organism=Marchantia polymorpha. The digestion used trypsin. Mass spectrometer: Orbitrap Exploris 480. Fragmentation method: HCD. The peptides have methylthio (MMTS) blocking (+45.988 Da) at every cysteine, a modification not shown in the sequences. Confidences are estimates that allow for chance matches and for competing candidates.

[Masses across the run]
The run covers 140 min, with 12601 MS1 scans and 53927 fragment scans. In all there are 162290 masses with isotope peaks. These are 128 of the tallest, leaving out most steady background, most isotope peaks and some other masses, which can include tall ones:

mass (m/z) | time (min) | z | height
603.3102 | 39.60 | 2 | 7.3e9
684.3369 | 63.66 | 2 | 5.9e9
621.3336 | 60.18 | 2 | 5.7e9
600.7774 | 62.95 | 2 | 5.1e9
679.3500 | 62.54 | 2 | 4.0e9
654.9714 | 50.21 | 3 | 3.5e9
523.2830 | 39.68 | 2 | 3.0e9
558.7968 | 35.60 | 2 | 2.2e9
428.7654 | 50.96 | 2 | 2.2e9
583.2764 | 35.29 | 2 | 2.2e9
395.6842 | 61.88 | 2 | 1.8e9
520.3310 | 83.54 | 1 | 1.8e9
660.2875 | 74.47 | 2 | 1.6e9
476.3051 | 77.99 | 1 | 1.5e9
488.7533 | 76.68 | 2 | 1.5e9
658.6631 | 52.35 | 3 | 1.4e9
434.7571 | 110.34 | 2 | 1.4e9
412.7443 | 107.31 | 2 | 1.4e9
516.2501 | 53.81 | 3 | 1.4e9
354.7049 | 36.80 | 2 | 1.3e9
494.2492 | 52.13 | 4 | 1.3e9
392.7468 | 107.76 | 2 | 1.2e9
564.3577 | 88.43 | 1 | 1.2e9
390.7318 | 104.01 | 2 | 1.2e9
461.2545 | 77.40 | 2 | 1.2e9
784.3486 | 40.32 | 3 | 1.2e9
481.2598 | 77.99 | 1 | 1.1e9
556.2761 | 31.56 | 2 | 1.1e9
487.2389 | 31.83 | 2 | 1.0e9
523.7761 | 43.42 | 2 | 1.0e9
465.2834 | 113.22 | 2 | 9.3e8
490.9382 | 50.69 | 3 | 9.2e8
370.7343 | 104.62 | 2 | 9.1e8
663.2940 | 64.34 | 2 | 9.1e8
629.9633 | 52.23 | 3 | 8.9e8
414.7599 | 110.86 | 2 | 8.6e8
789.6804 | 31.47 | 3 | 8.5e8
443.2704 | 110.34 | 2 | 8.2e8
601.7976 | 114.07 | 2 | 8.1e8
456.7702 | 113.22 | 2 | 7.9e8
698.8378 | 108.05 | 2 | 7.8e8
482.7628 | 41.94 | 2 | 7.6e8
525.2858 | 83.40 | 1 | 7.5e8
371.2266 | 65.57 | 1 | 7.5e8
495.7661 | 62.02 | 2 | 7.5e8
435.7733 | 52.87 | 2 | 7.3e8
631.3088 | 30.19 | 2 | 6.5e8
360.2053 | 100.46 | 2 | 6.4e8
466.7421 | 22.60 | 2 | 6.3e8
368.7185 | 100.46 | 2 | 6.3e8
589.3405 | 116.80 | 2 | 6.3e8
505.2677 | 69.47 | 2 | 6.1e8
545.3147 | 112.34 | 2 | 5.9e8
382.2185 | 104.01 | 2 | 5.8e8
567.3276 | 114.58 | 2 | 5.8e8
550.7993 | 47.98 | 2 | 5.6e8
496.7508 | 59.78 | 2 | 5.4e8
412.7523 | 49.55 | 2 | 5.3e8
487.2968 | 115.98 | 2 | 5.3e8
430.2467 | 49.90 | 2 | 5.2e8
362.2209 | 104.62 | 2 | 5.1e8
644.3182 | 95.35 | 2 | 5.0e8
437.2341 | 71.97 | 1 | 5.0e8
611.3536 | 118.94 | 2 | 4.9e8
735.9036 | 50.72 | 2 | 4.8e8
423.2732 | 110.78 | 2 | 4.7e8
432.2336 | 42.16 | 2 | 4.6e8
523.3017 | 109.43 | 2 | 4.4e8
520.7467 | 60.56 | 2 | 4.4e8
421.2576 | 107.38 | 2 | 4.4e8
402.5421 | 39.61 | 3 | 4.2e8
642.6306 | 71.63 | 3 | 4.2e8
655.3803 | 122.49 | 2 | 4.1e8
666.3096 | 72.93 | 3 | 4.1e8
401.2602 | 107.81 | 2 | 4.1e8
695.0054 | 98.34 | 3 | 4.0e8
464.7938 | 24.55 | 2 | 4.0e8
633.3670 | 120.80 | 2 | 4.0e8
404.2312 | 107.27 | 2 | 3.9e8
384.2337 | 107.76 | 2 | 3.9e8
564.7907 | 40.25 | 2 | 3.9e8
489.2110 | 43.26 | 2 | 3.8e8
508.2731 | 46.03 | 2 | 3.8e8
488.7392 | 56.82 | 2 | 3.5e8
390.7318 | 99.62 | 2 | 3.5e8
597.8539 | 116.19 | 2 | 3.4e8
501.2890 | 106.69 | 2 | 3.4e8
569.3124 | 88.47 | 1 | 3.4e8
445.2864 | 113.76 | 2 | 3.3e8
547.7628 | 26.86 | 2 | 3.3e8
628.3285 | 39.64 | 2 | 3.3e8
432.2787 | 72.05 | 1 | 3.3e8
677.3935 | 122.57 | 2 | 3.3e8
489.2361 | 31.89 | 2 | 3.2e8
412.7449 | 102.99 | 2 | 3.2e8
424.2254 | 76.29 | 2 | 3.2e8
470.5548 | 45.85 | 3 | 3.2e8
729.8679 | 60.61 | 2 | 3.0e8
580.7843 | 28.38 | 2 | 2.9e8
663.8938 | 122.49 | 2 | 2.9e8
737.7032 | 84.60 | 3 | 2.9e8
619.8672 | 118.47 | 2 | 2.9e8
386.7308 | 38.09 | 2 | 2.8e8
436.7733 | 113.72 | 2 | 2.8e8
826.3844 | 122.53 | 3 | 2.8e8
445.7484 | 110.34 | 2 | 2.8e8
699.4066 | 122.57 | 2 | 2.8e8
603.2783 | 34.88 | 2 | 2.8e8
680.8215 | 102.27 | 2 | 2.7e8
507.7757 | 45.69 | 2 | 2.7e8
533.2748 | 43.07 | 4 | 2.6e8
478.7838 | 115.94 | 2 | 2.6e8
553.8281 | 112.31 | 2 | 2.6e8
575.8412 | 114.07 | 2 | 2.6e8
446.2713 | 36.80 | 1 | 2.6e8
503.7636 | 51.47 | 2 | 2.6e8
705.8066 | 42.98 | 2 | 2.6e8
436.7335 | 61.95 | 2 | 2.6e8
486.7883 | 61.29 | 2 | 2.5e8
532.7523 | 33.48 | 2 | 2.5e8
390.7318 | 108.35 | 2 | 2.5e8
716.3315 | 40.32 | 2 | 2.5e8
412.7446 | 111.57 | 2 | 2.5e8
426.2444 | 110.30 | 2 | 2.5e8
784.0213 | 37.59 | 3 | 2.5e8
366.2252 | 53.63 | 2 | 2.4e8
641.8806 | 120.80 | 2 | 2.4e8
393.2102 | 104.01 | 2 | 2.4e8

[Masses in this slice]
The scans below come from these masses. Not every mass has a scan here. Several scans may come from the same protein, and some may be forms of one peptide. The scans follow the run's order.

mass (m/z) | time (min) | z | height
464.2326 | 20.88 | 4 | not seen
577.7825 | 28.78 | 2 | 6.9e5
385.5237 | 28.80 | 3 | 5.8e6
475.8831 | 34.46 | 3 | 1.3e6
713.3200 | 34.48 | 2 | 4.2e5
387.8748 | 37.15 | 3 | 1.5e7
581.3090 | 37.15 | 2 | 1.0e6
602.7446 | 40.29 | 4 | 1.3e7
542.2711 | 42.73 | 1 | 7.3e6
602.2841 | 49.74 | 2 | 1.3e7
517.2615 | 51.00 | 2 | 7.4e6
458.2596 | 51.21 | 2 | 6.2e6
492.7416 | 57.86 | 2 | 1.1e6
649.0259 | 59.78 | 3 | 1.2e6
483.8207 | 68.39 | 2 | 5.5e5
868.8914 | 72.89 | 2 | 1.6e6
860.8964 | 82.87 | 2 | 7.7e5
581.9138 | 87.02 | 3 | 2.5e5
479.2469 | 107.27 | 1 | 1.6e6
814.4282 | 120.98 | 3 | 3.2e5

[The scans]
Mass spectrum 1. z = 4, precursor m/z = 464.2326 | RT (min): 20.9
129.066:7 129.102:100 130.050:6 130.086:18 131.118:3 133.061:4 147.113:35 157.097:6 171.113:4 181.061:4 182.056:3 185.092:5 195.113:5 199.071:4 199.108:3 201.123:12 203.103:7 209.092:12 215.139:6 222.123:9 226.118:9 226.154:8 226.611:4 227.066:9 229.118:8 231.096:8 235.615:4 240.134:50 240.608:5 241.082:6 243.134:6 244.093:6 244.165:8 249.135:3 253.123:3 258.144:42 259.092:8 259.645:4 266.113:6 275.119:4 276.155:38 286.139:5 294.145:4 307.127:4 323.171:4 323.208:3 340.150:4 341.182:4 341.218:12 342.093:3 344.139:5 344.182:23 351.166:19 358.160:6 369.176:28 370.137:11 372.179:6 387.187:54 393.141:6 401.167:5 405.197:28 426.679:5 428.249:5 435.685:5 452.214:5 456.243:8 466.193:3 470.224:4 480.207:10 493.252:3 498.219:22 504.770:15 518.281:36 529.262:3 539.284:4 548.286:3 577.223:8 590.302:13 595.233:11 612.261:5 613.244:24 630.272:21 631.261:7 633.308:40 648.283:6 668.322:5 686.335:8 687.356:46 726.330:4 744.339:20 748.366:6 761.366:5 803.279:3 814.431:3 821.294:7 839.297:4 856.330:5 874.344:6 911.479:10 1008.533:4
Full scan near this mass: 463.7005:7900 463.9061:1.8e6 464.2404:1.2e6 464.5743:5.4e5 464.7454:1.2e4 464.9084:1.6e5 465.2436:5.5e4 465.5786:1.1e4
Rank 1: TEKPTSDSPPKEESPPK (confidence 0.90)
Protein: Remorin C-terminal domain-containing protein (MARPO_0109s0057, A0A2R6WCS5)
Fragment ions:
147.113,y1
244.165,y2
341.218,y3
171.113,y3++
428.249,y4
686.335,y6
814.431,y7
911.479,y8
1008.533,y9
504.770,y9++
548.286,y10++
748.366,y14++
231.096,b2
456.243,b4
129.102,y1-H2O
130.086,y1-NH3
226.154,y2-H2O
323.208,y3-H2O
668.322,y6-H2O
341.182,b3-H2O
539.284,b5-H2O
203.103,a2
Probably mixed in: EKEEDQDLEEK [z=3] - b2 258.144, y2 276.155, b3 387.187, y3 405.197, y4 518.281, y5 633.308, y6 761.366, b7 874.344

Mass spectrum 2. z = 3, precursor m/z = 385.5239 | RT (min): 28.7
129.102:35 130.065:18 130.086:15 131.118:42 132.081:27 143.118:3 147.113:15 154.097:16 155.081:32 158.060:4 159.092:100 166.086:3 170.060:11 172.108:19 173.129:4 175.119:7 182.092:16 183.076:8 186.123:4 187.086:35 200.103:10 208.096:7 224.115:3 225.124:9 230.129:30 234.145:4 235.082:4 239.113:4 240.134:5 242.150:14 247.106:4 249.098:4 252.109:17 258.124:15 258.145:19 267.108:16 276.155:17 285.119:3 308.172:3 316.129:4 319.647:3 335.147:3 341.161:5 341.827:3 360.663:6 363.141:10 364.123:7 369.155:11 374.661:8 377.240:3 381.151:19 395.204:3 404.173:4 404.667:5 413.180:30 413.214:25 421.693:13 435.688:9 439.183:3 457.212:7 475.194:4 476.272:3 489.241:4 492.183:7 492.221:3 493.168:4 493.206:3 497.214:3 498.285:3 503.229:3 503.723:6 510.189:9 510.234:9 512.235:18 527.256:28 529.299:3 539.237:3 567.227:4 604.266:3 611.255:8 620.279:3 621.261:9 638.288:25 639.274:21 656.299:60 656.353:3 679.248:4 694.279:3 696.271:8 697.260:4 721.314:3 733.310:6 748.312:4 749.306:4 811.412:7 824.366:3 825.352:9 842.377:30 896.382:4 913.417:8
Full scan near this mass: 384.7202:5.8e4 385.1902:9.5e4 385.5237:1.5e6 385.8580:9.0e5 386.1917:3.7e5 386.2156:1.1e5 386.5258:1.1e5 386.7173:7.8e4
Rank 1: IQAWENHEK (confidence 0.99)
Protein: Remorin C-terminal domain-containing protein (MARPO_0109s0057, A0A2R6WCS5)
Fragment ions:
147.113,y1
276.155,y2
413.214,y3
527.256,y4
656.299,y5
842.377,y6
421.693,y6++
913.417,y7
457.212,y7++
242.150,b2
129.102,y1-H2O
130.086,y1-NH3
258.145,y2-H2O
395.204,y3-H2O
510.234,y4-NH3
638.288,y5-H2O
639.274,y5-NH3
319.647,y5-H2O++
824.366,y6-H2O
825.352,y6-NH3
413.180,y6-NH3++
896.382,y7-NH3
512.235,y8-H2O++
225.124,b2-NH3
172.108,int. QA-CO
200.103,int. QA
224.115,int. NH-CO
230.129,int. AW-CO
239.113,int. HE-CO
249.098,int. HE-H2O
252.109,int. NH
258.124,int. AW
267.108,int. HE
316.129,int. WE
363.141,int. ENH-H2O
381.151,int. ENH
567.227,int. WENH
159.092,imm(W)

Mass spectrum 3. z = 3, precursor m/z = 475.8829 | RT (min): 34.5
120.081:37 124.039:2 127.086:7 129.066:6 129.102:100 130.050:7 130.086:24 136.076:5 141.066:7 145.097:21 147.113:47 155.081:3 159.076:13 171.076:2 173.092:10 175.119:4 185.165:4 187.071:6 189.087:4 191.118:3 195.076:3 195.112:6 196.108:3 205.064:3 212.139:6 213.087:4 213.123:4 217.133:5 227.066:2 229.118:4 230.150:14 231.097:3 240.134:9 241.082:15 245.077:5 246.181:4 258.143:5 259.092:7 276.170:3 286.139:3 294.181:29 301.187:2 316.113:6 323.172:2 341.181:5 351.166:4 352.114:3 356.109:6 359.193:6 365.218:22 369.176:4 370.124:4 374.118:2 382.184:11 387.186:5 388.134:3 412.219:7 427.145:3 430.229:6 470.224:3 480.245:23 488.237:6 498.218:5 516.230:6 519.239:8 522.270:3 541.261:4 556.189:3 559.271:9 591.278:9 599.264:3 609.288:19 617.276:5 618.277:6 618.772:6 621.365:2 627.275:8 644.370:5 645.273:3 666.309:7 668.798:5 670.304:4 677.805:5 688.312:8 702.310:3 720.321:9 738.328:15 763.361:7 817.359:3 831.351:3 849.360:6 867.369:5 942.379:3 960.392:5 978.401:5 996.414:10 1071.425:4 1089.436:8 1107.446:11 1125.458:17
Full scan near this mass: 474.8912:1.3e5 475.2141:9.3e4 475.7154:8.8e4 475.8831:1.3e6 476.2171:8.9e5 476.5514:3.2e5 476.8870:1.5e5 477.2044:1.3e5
Rank 1: ATKEEEEEDAFK (confidence 0.99)
Protein: Remorin C-terminal domain-containing protein (MARPO_0109s0057, A0A2R6WCS5)
Fragment ions:
147.113,y1
294.181,y2
365.218,y3
480.245,y4
609.288,y5
738.328,y6
867.369,y7
996.414,y8
1125.458,y9
627.275,y10++
677.805,y11++
173.092,b2
301.187,b3
430.229,b4
559.271,b5
688.312,b6
817.359,b7
129.102,y1-H2O
130.086,y1-NH3
276.170,y2-H2O
591.278,y5-H2O
720.321,y6-H2O
849.360,y7-H2O
978.401,y8-H2O
1107.446,y9-H2O
618.277,y10-H2O++
618.772,y10-NH3++
668.798,y11-H2O++
155.081,b2-H2O
412.219,b4-H2O
541.261,b5-H2O
670.304,b6-H2O
145.097,a2
159.076,int. DA-CO
187.071,int. DA
212.139,int. TK-H2O
227.066,int. ED-H2O
230.150,int. TK
231.097,int. EE-CO
240.134,int. KE-H2O
241.082,int. EE-H2O
245.077,int. ED
258.143,int. KE
259.092,int. EE
316.113,int. EDA
341.181,int. TKE-H2O
356.109,int. EED-H2O
359.193,int. TKE
369.176,int. KEE-H2O
370.124,int. EEE-H2O
374.118,int. EED
387.186,int. KEE
388.134,int. EEE
488.237,int. TKEE
516.230,int. KEEE
120.081,imm(F)

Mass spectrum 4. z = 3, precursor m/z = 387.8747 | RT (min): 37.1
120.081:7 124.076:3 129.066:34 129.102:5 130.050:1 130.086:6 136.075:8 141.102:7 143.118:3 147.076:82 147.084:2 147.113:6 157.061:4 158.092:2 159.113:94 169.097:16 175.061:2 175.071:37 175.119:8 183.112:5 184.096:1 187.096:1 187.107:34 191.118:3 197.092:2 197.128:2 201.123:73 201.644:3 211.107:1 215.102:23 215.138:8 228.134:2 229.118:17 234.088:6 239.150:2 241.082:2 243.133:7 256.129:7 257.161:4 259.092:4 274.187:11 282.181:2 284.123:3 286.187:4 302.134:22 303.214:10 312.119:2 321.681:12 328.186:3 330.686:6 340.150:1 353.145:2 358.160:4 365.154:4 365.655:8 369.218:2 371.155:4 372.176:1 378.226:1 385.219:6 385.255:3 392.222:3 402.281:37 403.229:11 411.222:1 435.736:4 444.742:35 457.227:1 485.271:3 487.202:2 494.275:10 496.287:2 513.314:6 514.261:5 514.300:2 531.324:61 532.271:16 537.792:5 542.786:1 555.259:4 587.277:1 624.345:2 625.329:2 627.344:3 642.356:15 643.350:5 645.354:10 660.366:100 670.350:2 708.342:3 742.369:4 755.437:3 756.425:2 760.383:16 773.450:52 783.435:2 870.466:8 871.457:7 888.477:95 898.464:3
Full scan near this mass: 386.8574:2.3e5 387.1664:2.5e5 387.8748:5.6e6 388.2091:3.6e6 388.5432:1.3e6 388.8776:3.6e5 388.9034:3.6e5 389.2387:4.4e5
Rank 1: SSVDLEEVRK (confidence 0.99)
Protein: Remorin C-terminal domain-containing protein (MARPO_0109s0057, A0A2R6WCS5)
Fragment ions:
147.113,y1
303.214,y2
402.281,y3
201.644,y3++
531.324,y4
660.366,y5
330.686,y5++
773.450,y6
888.477,y7
444.742,y7++
494.275,y8++
537.792,y9++
175.071,b2
129.102,y1-H2O
130.086,y1-NH3
286.187,y2-NH3
385.255,y3-NH3
513.314,y4-H2O
514.300,y4-NH3
257.161,y4-H2O++
642.356,y5-H2O
321.681,y5-H2O++
755.437,y6-H2O
756.425,y6-NH3
378.226,y6-H2O++
870.466,y7-H2O
871.457,y7-NH3
435.736,y7-H2O++
485.271,y8-H2O++
157.061,b2-H2O
256.129,b3-H2O
371.155,b4-H2O
147.076,a2
159.113,int. SV-CO
169.097,int. SV-H2O
187.107,int. SV
201.123,int. DL-CO
215.102,int. VD
215.138,int. LE-CO
229.118,int. DL
241.082,int. EE-H2O
243.133,int. LE
259.092,int. EE
284.123,int. SVD-H2O
302.134,int. SVD
328.186,int. VDL
340.150,int. DLE-H2O
358.160,int. DLE
372.176,int. LEE
385.219,int. EVR
457.227,int. VDLE
487.202,int. DLEE
514.261,int. EEVR

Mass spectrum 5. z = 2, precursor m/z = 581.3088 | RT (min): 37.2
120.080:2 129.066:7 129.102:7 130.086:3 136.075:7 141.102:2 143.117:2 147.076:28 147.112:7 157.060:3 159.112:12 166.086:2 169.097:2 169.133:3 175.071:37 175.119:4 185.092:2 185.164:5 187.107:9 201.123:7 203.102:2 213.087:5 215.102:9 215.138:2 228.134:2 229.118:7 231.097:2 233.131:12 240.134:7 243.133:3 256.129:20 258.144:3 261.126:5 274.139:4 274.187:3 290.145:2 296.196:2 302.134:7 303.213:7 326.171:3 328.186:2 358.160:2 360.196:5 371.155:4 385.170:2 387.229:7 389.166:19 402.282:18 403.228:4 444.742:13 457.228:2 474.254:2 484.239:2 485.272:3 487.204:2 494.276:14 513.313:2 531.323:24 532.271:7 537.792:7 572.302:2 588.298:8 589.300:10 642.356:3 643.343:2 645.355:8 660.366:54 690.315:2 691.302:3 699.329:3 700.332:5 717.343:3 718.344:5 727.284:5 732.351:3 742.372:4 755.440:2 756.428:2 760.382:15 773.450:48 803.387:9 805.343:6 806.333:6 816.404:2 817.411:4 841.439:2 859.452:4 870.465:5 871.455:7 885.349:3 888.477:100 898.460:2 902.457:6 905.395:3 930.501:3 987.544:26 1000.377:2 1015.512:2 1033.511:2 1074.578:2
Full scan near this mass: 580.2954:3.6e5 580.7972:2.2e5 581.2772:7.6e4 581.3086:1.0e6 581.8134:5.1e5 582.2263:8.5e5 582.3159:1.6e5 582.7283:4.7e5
Same neutral mass as scan 4, in a different charge state and at about the same time. Recurring here: scan 4's y3, y4, y5, y6, y7, y7++, y8++ and y9++.
Rank 1: SSVDLEEVRK (confidence 0.99)
Protein: Remorin C-terminal domain-containing protein (MARPO_0109s0057, A0A2R6WCS5)
Fragment ions:
147.112,y1
303.213,y2
402.282,y3
531.323,y4
660.366,y5
773.450,y6
387.229,y6++
888.477,y7
444.742,y7++
987.544,y8
494.276,y8++
1074.578,y9
537.792,y9++
175.071,b2
274.139,b3
389.166,b4
1015.512,b9
129.102,y1-H2O
130.086,y1-NH3
513.313,y4-H2O
642.356,y5-H2O
643.343,y5-NH3
755.440,y6-H2O
756.428,y6-NH3
870.465,y7-H2O
871.455,y7-NH3
485.272,y8-H2O++
157.060,b2-H2O
256.129,b3-H2O
371.155,b4-H2O
484.239,b5-H2O
147.076,a2
572.302,prec-H2O++
159.112,int. SV-CO
169.097,int. SV-H2O
187.107,int. SV
201.123,int. DL-CO
215.102,int. VD
215.138,int. LE-CO
229.118,int. DL
243.133,int. LE
302.134,int. SVD
328.186,int. VDL
358.160,int. DLE
457.228,int. VDLE
487.204,int. DLEE

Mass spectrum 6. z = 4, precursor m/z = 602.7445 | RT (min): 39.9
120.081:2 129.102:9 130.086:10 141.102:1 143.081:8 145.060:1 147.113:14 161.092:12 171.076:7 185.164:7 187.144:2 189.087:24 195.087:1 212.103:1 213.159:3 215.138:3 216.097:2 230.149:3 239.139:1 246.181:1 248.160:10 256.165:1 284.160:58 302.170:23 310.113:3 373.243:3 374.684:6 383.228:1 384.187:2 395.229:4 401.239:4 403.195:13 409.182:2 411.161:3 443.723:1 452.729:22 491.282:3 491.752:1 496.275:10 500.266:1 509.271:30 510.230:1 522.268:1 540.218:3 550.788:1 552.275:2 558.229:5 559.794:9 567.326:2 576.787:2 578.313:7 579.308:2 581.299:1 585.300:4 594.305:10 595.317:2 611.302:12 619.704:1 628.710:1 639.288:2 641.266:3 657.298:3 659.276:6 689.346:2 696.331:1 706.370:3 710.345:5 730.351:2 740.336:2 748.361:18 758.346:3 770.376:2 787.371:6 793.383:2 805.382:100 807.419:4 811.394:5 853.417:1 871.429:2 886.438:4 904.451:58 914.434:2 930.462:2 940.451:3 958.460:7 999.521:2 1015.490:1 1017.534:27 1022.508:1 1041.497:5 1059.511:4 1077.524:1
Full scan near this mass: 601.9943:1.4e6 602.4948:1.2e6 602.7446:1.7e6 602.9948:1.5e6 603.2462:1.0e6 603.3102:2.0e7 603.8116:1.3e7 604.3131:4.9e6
Rank 1: no confident match
A peptide near this m/z would explain some peaks: STLVGHDTFTK [z=2] - y1 147.113, b2 189.087, y2 248.160, b3 302.170, y3 395.229, b4 401.239, y4 496.275, b6 595.317, y5 611.302, b7 710.345, y6 748.361, y7 805.382, b8 811.394, y8 904.451, b9 958.460, y9 1017.534, b10 1059.511

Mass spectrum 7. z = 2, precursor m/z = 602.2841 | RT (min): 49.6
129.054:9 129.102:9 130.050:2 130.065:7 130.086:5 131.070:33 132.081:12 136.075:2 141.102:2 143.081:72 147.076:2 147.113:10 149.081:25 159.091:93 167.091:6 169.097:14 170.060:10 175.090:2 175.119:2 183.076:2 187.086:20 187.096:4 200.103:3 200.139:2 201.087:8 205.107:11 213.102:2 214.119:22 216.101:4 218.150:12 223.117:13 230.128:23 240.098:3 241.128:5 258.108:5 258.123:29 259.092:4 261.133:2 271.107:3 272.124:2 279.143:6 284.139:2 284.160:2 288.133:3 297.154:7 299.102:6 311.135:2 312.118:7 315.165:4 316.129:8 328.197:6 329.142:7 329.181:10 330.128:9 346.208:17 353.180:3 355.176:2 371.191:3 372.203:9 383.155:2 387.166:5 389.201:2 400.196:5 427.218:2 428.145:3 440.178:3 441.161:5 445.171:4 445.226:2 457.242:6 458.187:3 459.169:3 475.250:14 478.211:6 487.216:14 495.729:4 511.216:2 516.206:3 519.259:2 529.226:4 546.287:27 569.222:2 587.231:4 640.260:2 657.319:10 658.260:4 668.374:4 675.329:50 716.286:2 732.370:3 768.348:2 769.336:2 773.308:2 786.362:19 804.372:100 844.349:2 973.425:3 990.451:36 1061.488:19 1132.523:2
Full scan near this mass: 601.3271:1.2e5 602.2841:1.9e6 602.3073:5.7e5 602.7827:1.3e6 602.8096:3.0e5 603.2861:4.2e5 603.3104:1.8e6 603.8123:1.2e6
Rank 1: AAAWEEAEQAK (confidence 0.99)
Protein: Remorin C-terminal domain-containing protein (MARPO_0109s0057, A0A2R6WCS5)
Fragment ions:
147.113,y1
218.150,y2
346.208,y3
475.250,y4
546.287,y5
675.329,y6
804.372,y7
990.451,y8
495.729,y8++
1061.488,y9
1132.523,y10
143.081,b2
214.119,b3
400.196,b4
129.102,y1-H2O
130.086,y1-NH3
200.139,y2-H2O
328.197,y3-H2O
329.181,y3-NH3
457.242,y4-H2O
657.319,y6-H2O
786.362,y7-H2O
973.425,y8-NH3
487.216,y8-NH3++
372.203,a4
183.076,int. EA-H2O
200.103,int. QA
201.087,int. EA
230.128,int. AW-CO
240.098,int. EQ-H2O
258.108,int. EQ
258.123,int. AW
259.092,int. EE
288.133,int. WE-CO
311.135,int. AEQ-H2O
312.118,int. EEA-H2O
316.129,int. WE
329.142,int. AEQ
330.128,int. EEA
387.166,int. AWE
445.171,int. WEE
458.187,int. EAEQ
459.169,int. EEAE
516.206,int. AWEE
159.091,imm(W)

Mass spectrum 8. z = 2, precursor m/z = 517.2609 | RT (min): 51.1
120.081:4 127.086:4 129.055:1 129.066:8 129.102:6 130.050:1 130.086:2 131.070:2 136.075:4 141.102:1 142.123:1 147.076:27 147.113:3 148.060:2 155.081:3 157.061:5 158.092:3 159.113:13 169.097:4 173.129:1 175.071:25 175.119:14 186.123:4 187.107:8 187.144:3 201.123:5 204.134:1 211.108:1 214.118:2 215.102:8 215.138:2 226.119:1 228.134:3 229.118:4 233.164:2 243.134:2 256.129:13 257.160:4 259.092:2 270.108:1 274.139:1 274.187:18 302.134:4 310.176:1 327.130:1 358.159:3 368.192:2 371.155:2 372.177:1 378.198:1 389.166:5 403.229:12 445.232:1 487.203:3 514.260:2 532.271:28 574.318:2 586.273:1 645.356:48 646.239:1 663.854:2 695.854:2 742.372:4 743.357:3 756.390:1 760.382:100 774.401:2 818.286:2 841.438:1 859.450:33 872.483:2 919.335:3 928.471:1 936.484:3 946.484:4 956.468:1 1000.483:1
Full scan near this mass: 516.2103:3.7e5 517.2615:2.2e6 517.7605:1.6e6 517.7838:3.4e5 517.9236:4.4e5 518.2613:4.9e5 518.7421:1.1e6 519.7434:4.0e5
Relative to scan 4, the neutral mass is about 128.10 Da lighter. Shared peaks include that scan's b2. Moved by the same mass: that scan's y2 to 175.119 (y1 here), y3 to 274.187 (y2 here), y4 to 403.229 (y3 here), y5 to 532.271 (y4 here), y6 to 645.356 (y5 here).
Rank 1: SSVDLEEVR (confidence 0.99)
Protein: Remorin C-terminal domain-containing protein (MARPO_0109s0057, A0A2R6WCS5)
Fragment ions:
175.119,y1
274.187,y2
403.229,y3
532.271,y4
645.356,y5
760.382,y6
859.450,y7
946.484,y8
175.071,b2
274.139,b3
389.166,b4
158.092,y1-NH3
257.160,y2-NH3
514.260,y4-H2O
742.372,y6-H2O
743.357,y6-NH3
841.438,y7-H2O
928.471,y8-H2O
157.061,b2-H2O
256.129,b3-H2O
371.155,b4-H2O
147.076,a2
159.113,int. SV-CO
169.097,int. SV-H2O
187.107,int. SV
201.123,int. DL-CO
215.102,int. VD
215.138,int. LE-CO
229.118,int. DL
243.134,int. LE
259.092,int. EE
302.134,int. SVD
358.159,int. DLE
372.177,int. LEE
487.203,int. DLEE

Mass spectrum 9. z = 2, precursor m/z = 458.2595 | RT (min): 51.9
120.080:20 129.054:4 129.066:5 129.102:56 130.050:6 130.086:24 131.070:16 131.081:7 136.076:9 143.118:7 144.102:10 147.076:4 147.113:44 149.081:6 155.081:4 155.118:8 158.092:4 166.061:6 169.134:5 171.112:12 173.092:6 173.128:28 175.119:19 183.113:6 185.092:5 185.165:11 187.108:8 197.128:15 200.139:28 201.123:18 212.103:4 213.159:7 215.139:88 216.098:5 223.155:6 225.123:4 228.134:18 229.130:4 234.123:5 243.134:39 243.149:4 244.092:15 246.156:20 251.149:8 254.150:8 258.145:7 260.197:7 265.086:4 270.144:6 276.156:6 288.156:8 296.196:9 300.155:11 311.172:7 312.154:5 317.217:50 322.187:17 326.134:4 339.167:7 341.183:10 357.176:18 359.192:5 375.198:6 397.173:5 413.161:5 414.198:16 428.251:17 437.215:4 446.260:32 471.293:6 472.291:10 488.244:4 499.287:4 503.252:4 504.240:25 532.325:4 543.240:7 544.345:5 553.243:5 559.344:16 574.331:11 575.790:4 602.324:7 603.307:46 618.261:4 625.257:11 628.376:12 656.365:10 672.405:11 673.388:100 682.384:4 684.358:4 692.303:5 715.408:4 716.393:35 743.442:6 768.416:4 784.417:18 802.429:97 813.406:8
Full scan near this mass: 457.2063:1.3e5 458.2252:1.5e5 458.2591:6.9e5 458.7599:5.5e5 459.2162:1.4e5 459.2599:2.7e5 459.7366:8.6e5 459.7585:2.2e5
Rank 1: IENIEGLK (confidence 0.99)
Protein: Pyruvate kinase (AXG93_3016s1250, A0A176WDE5)
Fragment ions:
147.113,y1
260.197,y2
317.217,y3
446.260,y4
559.344,y5
673.388,y6
802.429,y7
243.134,b2
357.176,b3
129.102,y1-H2O
130.086,y1-NH3
428.251,y4-H2O
656.365,y6-NH3
784.417,y7-H2O
225.123,b2-H2O
339.167,b3-H2O
215.139,a2
143.118,int. GL-CO
171.112,int. GL
200.139,int. NI-CO
216.098,int. EN-CO
228.134,int. NI
244.092,int. EN
300.155,int. IEG
414.198,int. NIEG
Probably mixed in: LSIVEEAR [z=2] - y1 175.119, b2 201.123, y2 246.156, y3 375.198, y4 504.240, y5 603.307, y6 716.393

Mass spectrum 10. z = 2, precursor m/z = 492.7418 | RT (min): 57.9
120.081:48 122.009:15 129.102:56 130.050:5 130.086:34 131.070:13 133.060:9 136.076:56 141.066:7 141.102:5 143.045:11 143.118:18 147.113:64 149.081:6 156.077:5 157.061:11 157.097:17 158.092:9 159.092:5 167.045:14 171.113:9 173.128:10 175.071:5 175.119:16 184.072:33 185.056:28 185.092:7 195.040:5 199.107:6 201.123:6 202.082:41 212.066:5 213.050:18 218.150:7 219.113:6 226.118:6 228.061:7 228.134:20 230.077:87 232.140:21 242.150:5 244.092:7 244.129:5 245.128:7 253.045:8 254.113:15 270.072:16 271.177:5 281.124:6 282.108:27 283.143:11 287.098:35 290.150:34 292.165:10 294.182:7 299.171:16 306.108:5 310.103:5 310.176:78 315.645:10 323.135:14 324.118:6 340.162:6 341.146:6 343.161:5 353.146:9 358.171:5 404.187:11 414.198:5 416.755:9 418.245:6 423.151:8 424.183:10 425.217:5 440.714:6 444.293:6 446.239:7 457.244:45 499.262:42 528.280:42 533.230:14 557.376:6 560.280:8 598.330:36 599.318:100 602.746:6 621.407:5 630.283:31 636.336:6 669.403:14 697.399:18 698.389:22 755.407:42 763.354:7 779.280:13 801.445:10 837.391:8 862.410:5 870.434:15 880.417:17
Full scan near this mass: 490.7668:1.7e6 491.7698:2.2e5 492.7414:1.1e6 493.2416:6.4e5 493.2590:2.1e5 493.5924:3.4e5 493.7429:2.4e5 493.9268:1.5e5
Rank 1: NDGVAAFYK (confidence 0.99)
Protein: Uncharacterized protein (AXG93_1615s1000, A0A176VUL2)
Fragment ions:
147.113,y1
310.176,y2
457.244,y3
528.280,y4
599.318,y5
698.389,y6
755.407,y7
870.434,y8
230.077,b2
287.098,b3
129.102,y1-H2O
130.086,y1-NH3
292.165,y2-H2O
212.066,b2-H2O
213.050,b2-NH3
270.072,b3-NH3
202.082,a2
143.118,int. VA-CO
157.097,int. GV
171.113,int. VA
219.113,int. AF
228.134,int. GVA
242.150,int. VAA
290.150,int. AAF
299.171,int. GVAA
343.161,int. DGVA
120.081,imm(F)
136.076,imm(Y)

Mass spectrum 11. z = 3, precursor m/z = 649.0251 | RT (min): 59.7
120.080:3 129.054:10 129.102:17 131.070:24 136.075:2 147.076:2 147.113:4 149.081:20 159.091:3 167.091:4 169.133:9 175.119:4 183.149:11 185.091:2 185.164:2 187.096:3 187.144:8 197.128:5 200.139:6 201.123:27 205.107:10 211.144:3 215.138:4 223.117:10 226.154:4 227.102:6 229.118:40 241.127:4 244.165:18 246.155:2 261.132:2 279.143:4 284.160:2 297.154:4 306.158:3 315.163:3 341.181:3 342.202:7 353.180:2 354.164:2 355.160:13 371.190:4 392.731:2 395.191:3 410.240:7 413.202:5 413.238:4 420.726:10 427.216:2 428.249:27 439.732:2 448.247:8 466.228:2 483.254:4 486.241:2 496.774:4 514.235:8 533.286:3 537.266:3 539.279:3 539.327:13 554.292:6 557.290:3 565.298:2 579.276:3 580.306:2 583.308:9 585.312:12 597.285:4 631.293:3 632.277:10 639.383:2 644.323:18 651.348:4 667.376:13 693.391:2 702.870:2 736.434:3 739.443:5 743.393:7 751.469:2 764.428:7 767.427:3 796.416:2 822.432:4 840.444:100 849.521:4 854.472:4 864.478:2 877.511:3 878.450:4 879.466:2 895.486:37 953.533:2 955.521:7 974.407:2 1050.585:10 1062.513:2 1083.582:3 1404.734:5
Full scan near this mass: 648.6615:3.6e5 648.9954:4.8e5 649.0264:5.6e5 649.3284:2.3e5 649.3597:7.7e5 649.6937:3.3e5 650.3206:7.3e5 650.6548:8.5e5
Rank 1: VEIAKPEQPLPVSEPSPK (confidence 0.99)
Protein: Remorin C-terminal domain-containing protein (MARPO_0109s0057, A0A2R6WCS5)
Fragment ions:
147.113,y1
244.165,y2
428.249,y4
557.290,y5
644.323,y6
743.393,y7
840.444,y8
420.726,y8++
953.533,y9
1050.585,y10
1404.734,y13
702.870,y13++
229.118,b2
342.202,b3
413.238,b4
767.427,b7
895.486,b8
448.247,b8++
496.774,b9++
129.102,y1-H2O
226.154,y2-H2O
410.240,y4-H2O
539.279,y5-H2O
822.432,y8-H2O
439.732,b8-NH3++
201.123,a2
169.133,int. PV-CO
183.149,int. PL-CO
185.091,int. PS
197.128,int. PV
200.139,int. AK
211.144,int. PL
227.102,int. PE
284.160,int. PVS
355.160,int. PEQ
413.202,int. PVSE
483.254,int. KPEQ
565.298,int. PEQPL
597.285,int. PVSEPS

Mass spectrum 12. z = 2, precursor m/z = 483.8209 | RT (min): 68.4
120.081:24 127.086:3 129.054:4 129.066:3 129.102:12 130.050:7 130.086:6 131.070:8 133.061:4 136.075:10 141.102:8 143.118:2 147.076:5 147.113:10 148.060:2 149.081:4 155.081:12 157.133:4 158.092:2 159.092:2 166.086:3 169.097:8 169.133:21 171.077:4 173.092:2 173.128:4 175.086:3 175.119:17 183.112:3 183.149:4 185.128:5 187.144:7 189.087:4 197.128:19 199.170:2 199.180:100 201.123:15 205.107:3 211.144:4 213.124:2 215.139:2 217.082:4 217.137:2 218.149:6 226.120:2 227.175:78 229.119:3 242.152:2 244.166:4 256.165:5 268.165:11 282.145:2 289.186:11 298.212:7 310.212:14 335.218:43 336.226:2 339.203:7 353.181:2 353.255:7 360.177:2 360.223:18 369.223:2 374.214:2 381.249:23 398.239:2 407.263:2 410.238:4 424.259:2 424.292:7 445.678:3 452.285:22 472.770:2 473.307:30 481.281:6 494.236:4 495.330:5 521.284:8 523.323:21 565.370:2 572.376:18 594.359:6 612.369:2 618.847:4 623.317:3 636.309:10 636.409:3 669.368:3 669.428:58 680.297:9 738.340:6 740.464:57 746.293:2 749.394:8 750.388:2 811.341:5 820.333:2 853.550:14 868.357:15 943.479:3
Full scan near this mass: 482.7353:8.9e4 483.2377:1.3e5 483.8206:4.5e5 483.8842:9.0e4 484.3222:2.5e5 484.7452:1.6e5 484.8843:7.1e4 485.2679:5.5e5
Rank 1: ILAPVLAAAK (confidence 0.99)
Protein: Uncharacterized protein (AXG93_2402s1420, A0A176VUI9)
Fragment ions:
147.113,y1
218.149,y2
289.186,y3
360.223,y4
473.307,y5
572.376,y6
669.428,y7
335.218,y7++
740.464,y8
853.550,y9
227.175,b2
298.212,b3
129.102,y1-H2O
130.086,y1-NH3
201.123,y2-NH3
199.180,a2
141.102,int. AP-CO
157.133,int. LA-CO
169.097,int. AP
169.133,int. PV-CO
185.128,int. LA
197.128,int. PV
256.165,int. LAA
268.165,int. APV
310.212,int. PVL
381.249,int. LAPV
452.285,int. PVLAA
523.323,int. PVLAAA

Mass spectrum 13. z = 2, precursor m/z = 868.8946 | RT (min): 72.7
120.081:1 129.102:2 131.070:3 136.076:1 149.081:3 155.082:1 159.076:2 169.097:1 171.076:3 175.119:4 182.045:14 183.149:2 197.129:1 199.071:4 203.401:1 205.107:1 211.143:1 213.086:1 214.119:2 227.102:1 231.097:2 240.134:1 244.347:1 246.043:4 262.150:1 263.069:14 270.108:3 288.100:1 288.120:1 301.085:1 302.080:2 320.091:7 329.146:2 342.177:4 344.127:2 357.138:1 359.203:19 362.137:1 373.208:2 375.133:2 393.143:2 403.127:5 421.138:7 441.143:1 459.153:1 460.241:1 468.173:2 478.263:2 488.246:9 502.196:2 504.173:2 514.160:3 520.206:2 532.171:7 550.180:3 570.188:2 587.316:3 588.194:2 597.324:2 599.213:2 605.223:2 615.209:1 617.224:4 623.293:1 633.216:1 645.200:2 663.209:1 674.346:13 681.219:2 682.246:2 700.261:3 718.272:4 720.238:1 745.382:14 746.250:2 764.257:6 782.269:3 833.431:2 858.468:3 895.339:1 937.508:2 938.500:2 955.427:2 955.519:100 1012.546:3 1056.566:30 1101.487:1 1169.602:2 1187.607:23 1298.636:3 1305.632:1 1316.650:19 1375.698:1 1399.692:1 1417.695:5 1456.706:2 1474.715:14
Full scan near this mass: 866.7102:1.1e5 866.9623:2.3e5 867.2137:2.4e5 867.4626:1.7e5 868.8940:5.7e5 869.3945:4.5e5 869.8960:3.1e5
Rank 1: DM(+15.99)GTEMTPIASVEPSR (confidence 0.99)
Protein: Remorin C-terminal domain-containing protein (MARPO_0109s0057, A0A2R6WCS5)
Fragment ions:
175.119,y1
262.150,y2
359.203,y3
488.246,y4
587.316,y5
674.346,y6
745.382,y7
858.468,y8
955.519,y9
478.263,y9++
1056.566,y10
1187.607,y11
1316.650,y12
1417.695,y13
1474.715,y14
263.069,b2
320.091,b3
421.138,b4
550.180,b5
681.219,b6
782.269,b7
342.177,y3-NH3
937.508,y9-H2O
938.500,y9-NH3
1169.602,y11-H2O
1298.636,y12-H2O
1399.692,y13-H2O
1456.706,y14-H2O
199.071,b2-CH4SO
302.080,b3-H2O
357.138,b4-CH4SO
403.127,b4-H2O
532.171,b5-H2O
617.224,b6-CH4SO
663.209,b6-H2O
718.272,b7-CH4SO
764.257,b7-H2O
393.143,a4
159.076,int. GT
183.149,int. PI-CO
211.143,int. PI
213.086,int. TE-H2O
227.102,int. EP
231.097,int. TE
270.108,int. GTE-H2O
288.120,int. GTE
344.127,int. TEM-H2O
362.137,int. TEM
597.324,int. PIASVE

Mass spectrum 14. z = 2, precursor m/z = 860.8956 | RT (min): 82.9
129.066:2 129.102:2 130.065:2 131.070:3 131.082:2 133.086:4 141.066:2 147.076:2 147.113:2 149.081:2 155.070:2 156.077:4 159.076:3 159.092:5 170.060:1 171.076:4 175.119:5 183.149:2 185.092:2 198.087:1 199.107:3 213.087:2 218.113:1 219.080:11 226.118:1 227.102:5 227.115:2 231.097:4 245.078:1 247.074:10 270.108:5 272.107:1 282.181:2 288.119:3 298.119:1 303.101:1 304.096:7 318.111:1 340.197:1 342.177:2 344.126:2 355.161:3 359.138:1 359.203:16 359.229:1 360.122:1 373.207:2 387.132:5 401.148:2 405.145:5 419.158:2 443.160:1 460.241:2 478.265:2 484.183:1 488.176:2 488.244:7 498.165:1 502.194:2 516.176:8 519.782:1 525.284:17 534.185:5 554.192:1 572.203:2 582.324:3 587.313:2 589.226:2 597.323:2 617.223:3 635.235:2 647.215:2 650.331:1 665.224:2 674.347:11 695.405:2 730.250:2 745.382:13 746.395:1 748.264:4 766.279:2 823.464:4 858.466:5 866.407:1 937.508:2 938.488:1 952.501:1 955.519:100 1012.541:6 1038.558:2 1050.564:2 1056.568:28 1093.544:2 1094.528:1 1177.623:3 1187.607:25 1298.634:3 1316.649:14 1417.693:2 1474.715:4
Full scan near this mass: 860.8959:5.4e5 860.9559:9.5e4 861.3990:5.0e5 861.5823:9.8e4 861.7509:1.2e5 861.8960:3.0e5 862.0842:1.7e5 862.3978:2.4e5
Compared with scan 13, this peptide measures about 16.00 Da lighter. Recurring here: that scan's y8, y9, y9++, y10, y11, y12, y13 and y14. Shifted by that mass: scan 13's b2 to 247.074, b3 to 304.096, b4 to 405.145, b5 to 534.185, b6 to 665.224.
Rank 1: DMGTEMTPIASVEPSR (confidence 0.99)
Protein: Remorin C-terminal domain-containing protein (MARPO_0109s0057, A0A2R6WCS5)
Fragment ions:
175.119,y1
359.203,y3
488.244,y4
587.313,y5
674.347,y6
745.382,y7
858.466,y8
955.519,y9
478.265,y9++
1056.568,y10
1187.607,y11
1316.649,y12
1417.693,y13
1474.715,y14
247.074,b2
304.096,b3
405.145,b4
534.185,b5
665.224,b6
766.279,b7
342.177,y3-NH3
937.508,y9-H2O
938.488,y9-NH3
1038.558,y10-H2O
519.782,y10-H2O++
1298.634,y12-H2O
387.132,b4-H2O
516.176,b5-H2O
647.215,b6-H2O
748.264,b7-H2O
219.080,a2
131.082,int. GT-CO
141.066,int. GT-H2O
159.076,int. GT
185.092,int. PS
199.107,int. TP
213.087,int. TE-H2O
227.102,int. EP
231.097,int. TE
270.108,int. GTE-H2O
282.181,int. PIA
288.119,int. GTE
419.158,int. MGTE
597.323,int. PIASVE

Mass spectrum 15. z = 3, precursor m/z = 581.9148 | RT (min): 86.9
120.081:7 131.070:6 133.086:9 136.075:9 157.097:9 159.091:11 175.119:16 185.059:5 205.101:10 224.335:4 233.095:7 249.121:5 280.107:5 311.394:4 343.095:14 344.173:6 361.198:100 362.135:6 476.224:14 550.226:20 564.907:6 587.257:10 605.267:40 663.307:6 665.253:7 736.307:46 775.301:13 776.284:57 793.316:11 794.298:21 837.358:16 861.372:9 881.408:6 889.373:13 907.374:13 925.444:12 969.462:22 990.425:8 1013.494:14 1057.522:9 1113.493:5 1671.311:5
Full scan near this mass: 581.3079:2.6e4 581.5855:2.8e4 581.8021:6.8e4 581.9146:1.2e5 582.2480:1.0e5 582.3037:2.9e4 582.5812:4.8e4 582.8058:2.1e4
Rank 1: no peptide assigned

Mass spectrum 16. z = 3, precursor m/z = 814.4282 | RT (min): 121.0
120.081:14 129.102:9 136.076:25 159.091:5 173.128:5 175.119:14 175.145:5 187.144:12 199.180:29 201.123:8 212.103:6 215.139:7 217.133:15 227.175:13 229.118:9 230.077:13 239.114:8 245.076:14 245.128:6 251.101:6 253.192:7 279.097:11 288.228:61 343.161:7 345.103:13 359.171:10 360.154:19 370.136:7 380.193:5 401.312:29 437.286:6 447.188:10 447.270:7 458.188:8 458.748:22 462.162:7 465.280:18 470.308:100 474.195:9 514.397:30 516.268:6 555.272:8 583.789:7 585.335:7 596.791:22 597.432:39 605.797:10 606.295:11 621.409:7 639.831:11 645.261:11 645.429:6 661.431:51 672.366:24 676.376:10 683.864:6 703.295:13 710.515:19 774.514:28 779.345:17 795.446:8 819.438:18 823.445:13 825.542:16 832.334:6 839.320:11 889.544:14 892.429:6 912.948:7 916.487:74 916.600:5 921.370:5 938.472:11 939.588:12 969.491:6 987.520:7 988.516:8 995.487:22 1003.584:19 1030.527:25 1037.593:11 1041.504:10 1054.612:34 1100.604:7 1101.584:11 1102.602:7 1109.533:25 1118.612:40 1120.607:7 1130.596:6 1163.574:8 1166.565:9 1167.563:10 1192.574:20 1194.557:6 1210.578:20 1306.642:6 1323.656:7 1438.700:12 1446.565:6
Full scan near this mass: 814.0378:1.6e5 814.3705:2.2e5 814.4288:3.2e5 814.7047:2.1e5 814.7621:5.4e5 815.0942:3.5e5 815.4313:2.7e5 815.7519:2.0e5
Rank 1: none found
A peptide near this m/z would explain some peaks: YDSNPFDVEDEVNPFSDPVVR [z=3] - y1 175.119, b2 279.097, y4 470.308, y5 585.335, y6 672.366, y7 819.438, b7 839.320, y8 916.487, y9 1030.527

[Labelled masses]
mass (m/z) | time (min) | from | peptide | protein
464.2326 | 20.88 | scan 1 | TEKPTSDSPPKEESPPK | Remorin C-terminal domain-containing protein (A0A2R6WCS5)
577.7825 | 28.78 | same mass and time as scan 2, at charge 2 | IQAWENHEK | Remorin C-terminal domain-containing protein (A0A2R6WCS5)
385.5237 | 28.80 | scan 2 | IQAWENHEK | Remorin C-terminal domain-containing protein (A0A2R6WCS5)
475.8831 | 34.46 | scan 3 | ATKEEEEEDAFK | Remorin C-terminal domain-containing protein (A0A2R6WCS5)
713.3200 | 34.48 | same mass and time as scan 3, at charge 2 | ATKEEEEEDAFK | Remorin C-terminal domain-containing protein (A0A2R6WCS5)
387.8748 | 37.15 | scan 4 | SSVDLEEVRK | Remorin C-terminal domain-containing protein (A0A2R6WCS5)
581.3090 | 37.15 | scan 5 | SSVDLEEVRK | Remorin C-terminal domain-containing protein (A0A2R6WCS5)
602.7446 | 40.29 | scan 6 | not assigned | -
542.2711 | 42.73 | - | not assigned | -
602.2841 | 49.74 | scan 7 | AAAWEEAEQAK | Remorin C-terminal domain-containing protein (A0A2R6WCS5)
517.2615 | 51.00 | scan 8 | SSVDLEEVR | Remorin C-terminal domain-containing protein (A0A2R6WCS5)
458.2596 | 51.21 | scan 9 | IENIEGLK | Pyruvate kinase (A0A176WDE5)
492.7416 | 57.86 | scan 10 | NDGVAAFYK | Uncharacterized protein (A0A176VUL2)
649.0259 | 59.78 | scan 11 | VEIAKPEQPLPVSEPSPK | Remorin C-terminal domain-containing protein (A0A2R6WCS5)
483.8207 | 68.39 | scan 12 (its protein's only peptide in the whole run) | ILAPVLAAAK | Uncharacterized protein (A0A176VUI9) (rests on one peptide)
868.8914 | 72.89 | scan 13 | DM(+15.99)GTEMTPIASVEPSR | Remorin C-terminal domain-containing protein (A0A2R6WCS5)
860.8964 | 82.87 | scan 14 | DMGTEMTPIASVEPSR | Remorin C-terminal domain-containing protein (A0A2R6WCS5)
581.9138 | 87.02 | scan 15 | not assigned | -
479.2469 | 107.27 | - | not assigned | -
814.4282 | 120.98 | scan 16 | not assigned | -

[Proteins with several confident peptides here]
- Scans 1, 2, 3, 4, 5, 7, 8, 11, 13 and 14: 8 peptides of Remorin C-terminal domain-containing protein (MARPO_0109s0057, A0A2R6WCS5). These scans cover residues 604-638, 643-658, 734-745, 749-758, 765-775 and 787-795 of its 873 residues.